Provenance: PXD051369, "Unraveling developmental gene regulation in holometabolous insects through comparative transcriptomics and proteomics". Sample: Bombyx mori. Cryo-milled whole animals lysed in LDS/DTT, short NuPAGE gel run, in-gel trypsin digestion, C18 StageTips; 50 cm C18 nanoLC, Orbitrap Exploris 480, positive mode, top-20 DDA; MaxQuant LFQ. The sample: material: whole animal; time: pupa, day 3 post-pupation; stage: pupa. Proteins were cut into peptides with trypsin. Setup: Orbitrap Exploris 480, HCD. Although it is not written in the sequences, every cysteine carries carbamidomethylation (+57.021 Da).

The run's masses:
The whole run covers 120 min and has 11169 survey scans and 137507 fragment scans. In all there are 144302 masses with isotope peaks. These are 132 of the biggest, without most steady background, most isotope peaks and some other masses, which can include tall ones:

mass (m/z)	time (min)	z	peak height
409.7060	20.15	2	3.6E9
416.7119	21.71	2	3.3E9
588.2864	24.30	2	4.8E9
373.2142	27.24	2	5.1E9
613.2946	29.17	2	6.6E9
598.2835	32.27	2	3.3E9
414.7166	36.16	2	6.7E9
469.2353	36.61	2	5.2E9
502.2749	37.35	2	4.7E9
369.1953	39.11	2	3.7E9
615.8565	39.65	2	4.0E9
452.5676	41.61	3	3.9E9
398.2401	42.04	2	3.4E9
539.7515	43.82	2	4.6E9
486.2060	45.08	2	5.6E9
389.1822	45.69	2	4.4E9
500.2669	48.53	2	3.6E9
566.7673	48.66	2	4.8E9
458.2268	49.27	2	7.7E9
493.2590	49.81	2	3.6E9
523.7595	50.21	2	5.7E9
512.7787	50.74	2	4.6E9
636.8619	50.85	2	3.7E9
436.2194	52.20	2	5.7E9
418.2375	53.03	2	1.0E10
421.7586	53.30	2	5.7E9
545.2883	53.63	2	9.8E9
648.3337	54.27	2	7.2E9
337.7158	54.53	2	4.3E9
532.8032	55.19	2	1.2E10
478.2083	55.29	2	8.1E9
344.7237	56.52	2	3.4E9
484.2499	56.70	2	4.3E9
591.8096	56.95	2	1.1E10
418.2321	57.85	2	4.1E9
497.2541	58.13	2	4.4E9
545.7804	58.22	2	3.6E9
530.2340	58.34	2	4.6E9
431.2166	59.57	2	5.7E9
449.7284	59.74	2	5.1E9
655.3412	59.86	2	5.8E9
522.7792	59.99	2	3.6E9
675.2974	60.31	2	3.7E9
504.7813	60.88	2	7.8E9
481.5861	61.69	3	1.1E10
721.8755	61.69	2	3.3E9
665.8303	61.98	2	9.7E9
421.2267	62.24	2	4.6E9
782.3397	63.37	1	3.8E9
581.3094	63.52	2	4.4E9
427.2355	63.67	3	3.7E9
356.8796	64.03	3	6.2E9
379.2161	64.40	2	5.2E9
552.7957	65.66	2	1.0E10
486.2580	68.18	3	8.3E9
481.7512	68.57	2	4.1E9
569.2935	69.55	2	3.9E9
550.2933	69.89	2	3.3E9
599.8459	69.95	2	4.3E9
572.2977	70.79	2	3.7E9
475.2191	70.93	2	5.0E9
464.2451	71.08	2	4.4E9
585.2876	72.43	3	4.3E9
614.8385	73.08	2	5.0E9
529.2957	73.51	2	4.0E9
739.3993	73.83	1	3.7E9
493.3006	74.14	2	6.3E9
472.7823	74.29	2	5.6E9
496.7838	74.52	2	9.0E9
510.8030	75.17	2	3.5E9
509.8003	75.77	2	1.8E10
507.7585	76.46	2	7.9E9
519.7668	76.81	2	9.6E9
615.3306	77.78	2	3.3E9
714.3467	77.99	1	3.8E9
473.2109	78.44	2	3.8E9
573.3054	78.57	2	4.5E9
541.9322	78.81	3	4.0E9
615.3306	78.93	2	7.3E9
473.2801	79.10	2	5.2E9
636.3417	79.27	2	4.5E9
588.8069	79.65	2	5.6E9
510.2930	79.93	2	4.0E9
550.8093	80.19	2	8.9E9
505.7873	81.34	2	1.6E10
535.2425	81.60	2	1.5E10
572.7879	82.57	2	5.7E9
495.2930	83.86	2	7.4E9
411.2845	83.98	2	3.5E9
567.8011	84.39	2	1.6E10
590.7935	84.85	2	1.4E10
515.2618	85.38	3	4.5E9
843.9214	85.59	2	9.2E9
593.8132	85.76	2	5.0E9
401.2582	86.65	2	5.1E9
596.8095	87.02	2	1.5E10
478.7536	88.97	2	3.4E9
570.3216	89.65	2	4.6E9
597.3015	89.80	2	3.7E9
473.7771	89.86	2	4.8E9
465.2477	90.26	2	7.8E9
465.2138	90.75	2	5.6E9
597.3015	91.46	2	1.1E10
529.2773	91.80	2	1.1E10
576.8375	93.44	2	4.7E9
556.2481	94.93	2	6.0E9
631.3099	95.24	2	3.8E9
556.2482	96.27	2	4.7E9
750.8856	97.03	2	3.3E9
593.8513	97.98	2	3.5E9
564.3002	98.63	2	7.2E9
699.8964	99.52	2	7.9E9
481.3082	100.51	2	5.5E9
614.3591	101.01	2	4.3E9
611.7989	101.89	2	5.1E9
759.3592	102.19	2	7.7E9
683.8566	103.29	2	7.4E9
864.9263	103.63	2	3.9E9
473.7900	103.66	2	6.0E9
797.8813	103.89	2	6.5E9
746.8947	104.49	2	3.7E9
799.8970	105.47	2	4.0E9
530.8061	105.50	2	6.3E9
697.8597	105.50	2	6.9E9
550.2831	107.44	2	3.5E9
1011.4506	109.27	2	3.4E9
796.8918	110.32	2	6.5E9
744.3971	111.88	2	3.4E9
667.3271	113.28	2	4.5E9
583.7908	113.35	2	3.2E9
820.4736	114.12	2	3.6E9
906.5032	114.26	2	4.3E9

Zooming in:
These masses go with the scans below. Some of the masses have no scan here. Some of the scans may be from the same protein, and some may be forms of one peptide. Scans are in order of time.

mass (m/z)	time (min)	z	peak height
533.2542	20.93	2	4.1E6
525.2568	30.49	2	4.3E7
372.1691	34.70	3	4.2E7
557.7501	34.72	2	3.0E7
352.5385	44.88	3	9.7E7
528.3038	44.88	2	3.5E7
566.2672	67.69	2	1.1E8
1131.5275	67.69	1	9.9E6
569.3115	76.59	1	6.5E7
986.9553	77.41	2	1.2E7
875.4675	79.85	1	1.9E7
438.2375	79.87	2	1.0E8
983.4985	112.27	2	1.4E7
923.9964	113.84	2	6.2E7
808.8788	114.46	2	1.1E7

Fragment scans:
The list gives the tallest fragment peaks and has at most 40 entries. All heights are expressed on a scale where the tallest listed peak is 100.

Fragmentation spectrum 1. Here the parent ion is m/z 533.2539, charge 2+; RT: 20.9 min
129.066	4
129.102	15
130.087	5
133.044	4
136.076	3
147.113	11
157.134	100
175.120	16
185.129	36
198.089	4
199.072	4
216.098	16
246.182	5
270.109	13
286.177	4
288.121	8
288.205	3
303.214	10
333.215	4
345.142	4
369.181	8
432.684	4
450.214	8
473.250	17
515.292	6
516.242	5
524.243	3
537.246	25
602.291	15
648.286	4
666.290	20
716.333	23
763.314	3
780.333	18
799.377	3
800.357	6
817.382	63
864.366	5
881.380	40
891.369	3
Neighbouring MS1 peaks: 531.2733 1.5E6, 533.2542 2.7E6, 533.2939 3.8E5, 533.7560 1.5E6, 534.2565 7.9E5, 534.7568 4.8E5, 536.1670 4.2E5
Best candidate: AITNESQM[Oxidation]R
Reliability: 99%
Competing matches: none in contention
Source protein: Mitochondrial enolase superfamily member 1 (A0A8R1WM62)
Fragment annotation: a2 157.134, y1 175.120, b2 185.129, internal TN-H2O 198.089, internal TN 216.098, b3 286.177, internal TNE 345.142, y7-NH3^2+ 432.684, y3 450.214, y4-CH4SO 473.250, y4 537.246, y5-CH4SO 602.291, y5 666.290, y6-CH4SO 716.333, y6 780.333, y7-CH4SO 817.382, y7 881.380

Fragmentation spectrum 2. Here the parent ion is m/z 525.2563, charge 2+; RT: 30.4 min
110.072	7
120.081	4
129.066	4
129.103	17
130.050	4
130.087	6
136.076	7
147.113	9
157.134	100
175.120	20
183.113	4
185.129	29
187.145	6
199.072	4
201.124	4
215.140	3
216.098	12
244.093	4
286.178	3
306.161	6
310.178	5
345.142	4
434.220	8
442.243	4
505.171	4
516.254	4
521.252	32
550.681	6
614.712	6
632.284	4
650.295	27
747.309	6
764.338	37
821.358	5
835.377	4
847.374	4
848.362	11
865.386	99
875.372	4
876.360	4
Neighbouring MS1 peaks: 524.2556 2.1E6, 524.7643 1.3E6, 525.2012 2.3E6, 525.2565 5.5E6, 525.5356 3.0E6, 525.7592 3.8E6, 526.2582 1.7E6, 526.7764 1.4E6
Relative to scan 1, this peptide measures about 16.00 Da lighter. The peaks in common include scan 1's b2, b3 and y1. Shifted by that mass: that scan's y3 to 434.220, y4 to 521.252, y5 to 650.295, y6 to 764.338, y7 to 865.386.
Best candidate: AITNESQMR
Reliability: 99%
Competing matches: none in contention
Source protein: Mitochondrial enolase superfamily member 1 (A0A8R1WM62)
Fragment annotation: a2 157.134, y1 175.120, b2 185.129, internal IT-CO 187.145, internal IT 215.140, internal TN 216.098, internal NE 244.093, b3 286.178, y2 306.161, internal TNE 345.142, y3 434.220, prec-H2O^2+ 516.254, y4 521.252, y5-H2O 632.284, y5 650.295, y6-NH3 747.309, y6 764.338, y7-H2O 847.374, y7-NH3 848.362, y7 865.386

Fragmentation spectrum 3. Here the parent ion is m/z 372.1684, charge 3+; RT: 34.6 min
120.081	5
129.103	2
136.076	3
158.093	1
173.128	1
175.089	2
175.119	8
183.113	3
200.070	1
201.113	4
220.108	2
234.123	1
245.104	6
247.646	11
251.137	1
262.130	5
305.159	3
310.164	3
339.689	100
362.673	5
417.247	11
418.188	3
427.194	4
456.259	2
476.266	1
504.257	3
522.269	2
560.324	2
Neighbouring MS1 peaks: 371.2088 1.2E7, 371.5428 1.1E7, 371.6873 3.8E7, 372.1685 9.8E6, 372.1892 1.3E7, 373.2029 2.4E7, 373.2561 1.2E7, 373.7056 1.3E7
Best candidate: NFEDDYRR
Reliability: 99%
Competing matches: none in contention
Source protein: Mitochondrial enolase superfamily member 1 (A0A8R1WM62)
Fragment annotation: immonium F 120.081, immonium Y 136.076, y1-NH3 158.093, y1 175.119, a2 234.123, y3^2+ 247.646, y4^2+ 305.159, y5^2+ 362.673, y6-H2O^2+ 418.188, y6^2+ 427.194

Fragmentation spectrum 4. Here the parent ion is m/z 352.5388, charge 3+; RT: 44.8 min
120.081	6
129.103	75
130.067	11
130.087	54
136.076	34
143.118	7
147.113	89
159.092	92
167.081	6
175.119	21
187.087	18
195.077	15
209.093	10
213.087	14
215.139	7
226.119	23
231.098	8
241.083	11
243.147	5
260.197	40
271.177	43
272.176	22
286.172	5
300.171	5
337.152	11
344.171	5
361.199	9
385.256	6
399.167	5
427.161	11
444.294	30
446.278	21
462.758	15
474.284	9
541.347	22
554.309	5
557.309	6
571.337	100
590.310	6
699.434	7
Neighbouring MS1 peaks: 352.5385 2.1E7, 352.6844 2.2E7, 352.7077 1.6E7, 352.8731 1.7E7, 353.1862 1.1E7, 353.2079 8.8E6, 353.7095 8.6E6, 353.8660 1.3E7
Best candidate: IENKPLWR
Reliability: 99%
Competing matches: none in contention
Source protein: Mitochondrial enolase superfamily member 1 (A0A8R1WM62)
Fragment annotation: immonium W 159.092, y1 175.119, a2 215.139, y4^2+ 286.172, y2-NH3 344.171, y2 361.199, y7-H2O^2+ 462.758, y3 474.284, y4-NH3 554.309, y4 571.337, y5 699.434

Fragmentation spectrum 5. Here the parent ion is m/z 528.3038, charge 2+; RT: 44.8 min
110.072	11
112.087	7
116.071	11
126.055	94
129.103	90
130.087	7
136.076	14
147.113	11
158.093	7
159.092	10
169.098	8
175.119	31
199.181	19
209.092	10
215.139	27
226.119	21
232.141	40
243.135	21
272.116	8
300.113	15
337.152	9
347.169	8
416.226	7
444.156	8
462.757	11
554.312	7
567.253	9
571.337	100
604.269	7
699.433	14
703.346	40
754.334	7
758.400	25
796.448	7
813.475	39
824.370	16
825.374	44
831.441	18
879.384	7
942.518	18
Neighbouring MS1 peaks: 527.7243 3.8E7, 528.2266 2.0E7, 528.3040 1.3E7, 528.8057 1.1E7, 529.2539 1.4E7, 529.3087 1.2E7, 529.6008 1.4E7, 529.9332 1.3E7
The same neutral mass as scan 4, at another charge and at about the same time. The peaks in common include scan 4's y1, y4 and y5.
Best candidate: IENKPLWR
Reliability: 99%
Competing matches: none in contention
Source protein: Mitochondrial enolase superfamily member 1 (A0A8R1WM62)
Fragment annotation: immonium R-NH3 112.087, y1-NH3 158.093, immonium W 159.092, y1 175.119, a2 215.139, b2 243.135, y7-H2O^2+ 462.757, y4-NH3 554.312, y4 571.337, y5 699.433, y6-NH3 796.448, y6 813.475, y7 942.518

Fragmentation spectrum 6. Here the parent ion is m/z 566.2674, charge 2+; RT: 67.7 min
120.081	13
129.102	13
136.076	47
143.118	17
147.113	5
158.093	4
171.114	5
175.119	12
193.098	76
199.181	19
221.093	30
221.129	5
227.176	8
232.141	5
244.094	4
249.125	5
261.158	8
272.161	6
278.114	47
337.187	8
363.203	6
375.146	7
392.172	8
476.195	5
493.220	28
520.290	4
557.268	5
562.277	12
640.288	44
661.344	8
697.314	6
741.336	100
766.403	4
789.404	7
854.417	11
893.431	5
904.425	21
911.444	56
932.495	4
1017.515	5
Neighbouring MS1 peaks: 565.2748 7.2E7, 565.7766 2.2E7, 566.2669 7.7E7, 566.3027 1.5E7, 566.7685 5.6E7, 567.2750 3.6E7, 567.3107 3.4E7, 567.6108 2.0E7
Best candidate: GYGLTFTCGR
Reliability: 99%
Competing matches: none in contention
Source protein: Mitochondrial enolase superfamily member 1 (A0A8R1WM62)
Fragment annotation: immonium F 120.081, immonium Y 136.076, internal GL-CO 143.118, y1-NH3 158.093, internal GL 171.114, y1 175.119, a2 193.098, b2 221.093, internal TF-CO 221.129, y2 232.141, internal TF 249.125, internal GLT 272.161, b3 278.114, y3-NH3 375.146, y3 392.172, y4-NH3 476.195, y4 493.220, y5 640.288, y6 741.336, y7 854.417, y8-H2O 893.431, y8 911.444

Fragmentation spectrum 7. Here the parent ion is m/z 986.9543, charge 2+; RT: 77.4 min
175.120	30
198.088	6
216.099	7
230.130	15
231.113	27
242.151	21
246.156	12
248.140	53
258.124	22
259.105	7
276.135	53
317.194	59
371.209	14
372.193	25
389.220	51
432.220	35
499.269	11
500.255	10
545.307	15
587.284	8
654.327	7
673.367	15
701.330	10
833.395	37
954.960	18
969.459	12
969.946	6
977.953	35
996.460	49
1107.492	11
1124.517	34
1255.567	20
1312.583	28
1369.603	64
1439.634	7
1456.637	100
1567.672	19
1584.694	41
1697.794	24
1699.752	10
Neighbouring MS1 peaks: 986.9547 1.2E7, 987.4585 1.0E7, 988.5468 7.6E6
Best candidate: QFLQSGGMQYCQIDAAR
Reliability: 99%
Competing matches: none in contention
Source protein: Mitochondrial enolase superfamily member 1 (A0A8R1WM62)
Fragment annotation: y1 175.120, internal QS-H2O 198.088, internal QS 216.099, internal LQ 242.151, y2 246.156, a2 248.140, b2-H2O 258.124, b2 276.135, y3 317.194, b3-H2O 371.209, b3-NH3 372.193, b3 389.220, y4 432.220, b4-H2O 499.269, b4-NH3 500.255, y5 545.307, b5-NH3 587.284, y6 673.367, b7-NH3 701.330, y7 833.395, prec-H2O^2+ 977.953, y8 996.460, y9-NH3 1107.492, y9 1124.517, y10 1255.567, y11 1312.583, y12 1369.603, y13 1456.637, y14-NH3 1567.672, y14 1584.694

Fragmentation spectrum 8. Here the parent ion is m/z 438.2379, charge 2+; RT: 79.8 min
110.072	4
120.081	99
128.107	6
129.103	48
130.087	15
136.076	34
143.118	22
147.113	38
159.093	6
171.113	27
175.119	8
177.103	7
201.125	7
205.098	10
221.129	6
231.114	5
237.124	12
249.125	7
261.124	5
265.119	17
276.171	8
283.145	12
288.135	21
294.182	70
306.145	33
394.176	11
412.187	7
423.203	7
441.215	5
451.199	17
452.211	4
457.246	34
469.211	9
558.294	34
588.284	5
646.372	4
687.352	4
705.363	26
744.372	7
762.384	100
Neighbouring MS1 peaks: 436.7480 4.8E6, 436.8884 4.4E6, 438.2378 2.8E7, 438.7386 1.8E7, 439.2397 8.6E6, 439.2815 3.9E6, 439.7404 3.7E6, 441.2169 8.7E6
Best candidate: LGFTYFK
Reliability: 99%
Competing matches: none in contention
Source protein: Mitochondrial enolase superfamily member 1 (A0A8R1WM62)
Fragment annotation: immonium F 120.081, y1-H2O 129.103, y1-NH3 130.087, immonium Y 136.076, a2 143.118, y1 147.113, b2 171.113, internal GF-CO 177.103, internal GF 205.098, internal FT-CO 221.129, internal FT-H2O 231.114, internal TY-CO 237.124, internal FT 249.125, internal TY 265.119, y2-H2O 276.171, internal GFT-H2O 288.135, y2 294.182, internal GFT 306.145, internal FTY-H2O 394.176, internal FTY 412.187, y3 457.246, internal GFTY 469.211, y4 558.294, y5-H2O 687.352, y5 705.363, y6-H2O 744.372, y6 762.384

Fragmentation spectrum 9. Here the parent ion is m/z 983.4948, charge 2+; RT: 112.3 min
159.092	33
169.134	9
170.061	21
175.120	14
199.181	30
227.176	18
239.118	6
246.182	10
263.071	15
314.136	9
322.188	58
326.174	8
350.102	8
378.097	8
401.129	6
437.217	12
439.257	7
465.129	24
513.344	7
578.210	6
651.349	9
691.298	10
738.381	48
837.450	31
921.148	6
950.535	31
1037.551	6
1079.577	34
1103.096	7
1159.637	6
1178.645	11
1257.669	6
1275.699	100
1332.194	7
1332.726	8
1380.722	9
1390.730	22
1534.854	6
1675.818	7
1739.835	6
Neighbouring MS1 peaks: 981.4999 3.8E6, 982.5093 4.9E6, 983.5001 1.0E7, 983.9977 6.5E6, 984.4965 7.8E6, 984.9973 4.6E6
Best candidate: LLSDM[Oxidation]DPVELVSTIDFR
Reliability: 99%
Competing matches: none in contention
Source protein: Mitochondrial enolase superfamily member 1 (A0A8R1WM62)
Fragment annotation: y1 175.120, a2 199.181, b2 227.176, internal DM[Oxidation] 263.071, y2 322.188, internal PVE 326.174, internal SDM[Oxidation] 350.102, internal DM[Oxidation]D 378.097, y3 437.217, internal PVEL 439.257, internal SDM[Oxidation]D 465.129, y5 651.349, b6 691.298, y6 738.381, y7 837.450, y8 950.535, y9 1079.577, y10 1178.645, y11 1275.699, y12 1390.730, y15-CH4SO 1675.818, y15 1739.835

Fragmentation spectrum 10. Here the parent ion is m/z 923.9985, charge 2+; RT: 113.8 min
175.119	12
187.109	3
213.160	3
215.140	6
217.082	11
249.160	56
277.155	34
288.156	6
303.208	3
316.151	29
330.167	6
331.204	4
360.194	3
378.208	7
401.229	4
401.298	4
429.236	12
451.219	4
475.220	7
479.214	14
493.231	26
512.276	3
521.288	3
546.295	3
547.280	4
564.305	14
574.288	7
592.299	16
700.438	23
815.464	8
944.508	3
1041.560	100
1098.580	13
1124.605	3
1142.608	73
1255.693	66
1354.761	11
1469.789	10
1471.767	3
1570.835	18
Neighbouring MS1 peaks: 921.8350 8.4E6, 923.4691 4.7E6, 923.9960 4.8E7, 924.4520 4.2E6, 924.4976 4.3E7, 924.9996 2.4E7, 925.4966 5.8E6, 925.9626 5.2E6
Best candidate: YITDVITPEDAVELLR
Reliability: 99%
Competing matches: none in contention
Source protein: Mitochondrial enolase superfamily member 1 (A0A8R1WM62)
Fragment annotation: y1 175.119, internal VI 213.160, internal IT 215.140, internal TD 217.082, a2 249.160, b2 277.155, internal TDV 316.151, internal ITD 330.167, b3-H2O 360.194, b3 378.208, internal ITDV 429.236, b4-H2O 475.220, b4 493.231, y9-H2O^2+ 512.276, y9^2+ 521.288, a5 564.305, b5-H2O 574.288, b5 592.299, y6 700.438, y7 815.464, y8 944.508, y9 1041.560, y10-H2O 1124.605, y10 1142.608, y11 1255.693, y12 1354.761, y13 1469.789, y14 1570.835

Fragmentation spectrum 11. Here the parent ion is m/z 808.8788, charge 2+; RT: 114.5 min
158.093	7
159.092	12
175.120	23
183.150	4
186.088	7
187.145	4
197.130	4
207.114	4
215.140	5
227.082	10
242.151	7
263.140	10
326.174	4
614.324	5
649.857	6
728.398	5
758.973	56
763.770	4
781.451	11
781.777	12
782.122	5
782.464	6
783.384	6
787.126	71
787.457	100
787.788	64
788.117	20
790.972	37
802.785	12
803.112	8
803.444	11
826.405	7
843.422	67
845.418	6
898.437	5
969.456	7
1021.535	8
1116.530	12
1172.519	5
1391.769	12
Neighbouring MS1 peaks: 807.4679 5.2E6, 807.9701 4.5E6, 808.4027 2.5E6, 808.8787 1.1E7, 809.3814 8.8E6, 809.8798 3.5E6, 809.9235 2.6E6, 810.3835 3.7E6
Best candidate: NASDIFADFAGFWR
Reliability: 85%
Competing matches: none in contention
Source protein: Mitochondrial enolase superfamily member 1 (A0A8R1WM62)
Fragment annotation: a2 158.093, immonium W 159.092, y1 175.120, b2 186.088, y6 783.384, y7 898.437, y8 969.456, y9 1116.530

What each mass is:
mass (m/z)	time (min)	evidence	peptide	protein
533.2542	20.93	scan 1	AITNESQM[Oxidation]R	Mitochondrial enolase superfamily member 1 (A0A8R1WM62)
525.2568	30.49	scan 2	AITNESQMR	Mitochondrial enolase superfamily member 1 (A0A8R1WM62)
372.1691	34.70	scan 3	NFEDDYRR	Mitochondrial enolase superfamily member 1 (A0A8R1WM62)
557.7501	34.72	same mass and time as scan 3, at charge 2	NFEDDYRR	Mitochondrial enolase superfamily member 1 (A0A8R1WM62)
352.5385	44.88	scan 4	IENKPLWR	Mitochondrial enolase superfamily member 1 (A0A8R1WM62)
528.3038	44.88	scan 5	IENKPLWR	Mitochondrial enolase superfamily member 1 (A0A8R1WM62)
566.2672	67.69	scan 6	GYGLTFTCGR	Mitochondrial enolase superfamily member 1 (A0A8R1WM62)
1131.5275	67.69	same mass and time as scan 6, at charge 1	GYGLTFTCGR	Mitochondrial enolase superfamily member 1 (A0A8R1WM62)
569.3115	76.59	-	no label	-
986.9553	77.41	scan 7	QFLQSGGMQYCQIDAAR	Mitochondrial enolase superfamily member 1 (A0A8R1WM62)
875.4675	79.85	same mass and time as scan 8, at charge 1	LGFTYFK	Mitochondrial enolase superfamily member 1 (A0A8R1WM62)
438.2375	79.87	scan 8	LGFTYFK	Mitochondrial enolase superfamily member 1 (A0A8R1WM62)
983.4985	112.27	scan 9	LLSDM[Oxidation]DPVELVSTIDFR	Mitochondrial enolase superfamily member 1 (A0A8R1WM62)
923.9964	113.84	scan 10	YITDVITPEDAVELLR	Mitochondrial enolase superfamily member 1 (A0A8R1WM62)
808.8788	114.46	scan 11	NASDIFADFAGFWR	Mitochondrial enolase superfamily member 1 (A0A8R1WM62)

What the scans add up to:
- Scans 1, 2, 3, 4, 5, 6, 7, 8, 9, 10 and 11: 9 peptides of Mitochondrial enolase superfamily member 1 (A0A8R1WM62). These scans cover residues 54-63, 83-105, 132-172, 217-223, 229-236 and 318-334 of its 457 residues.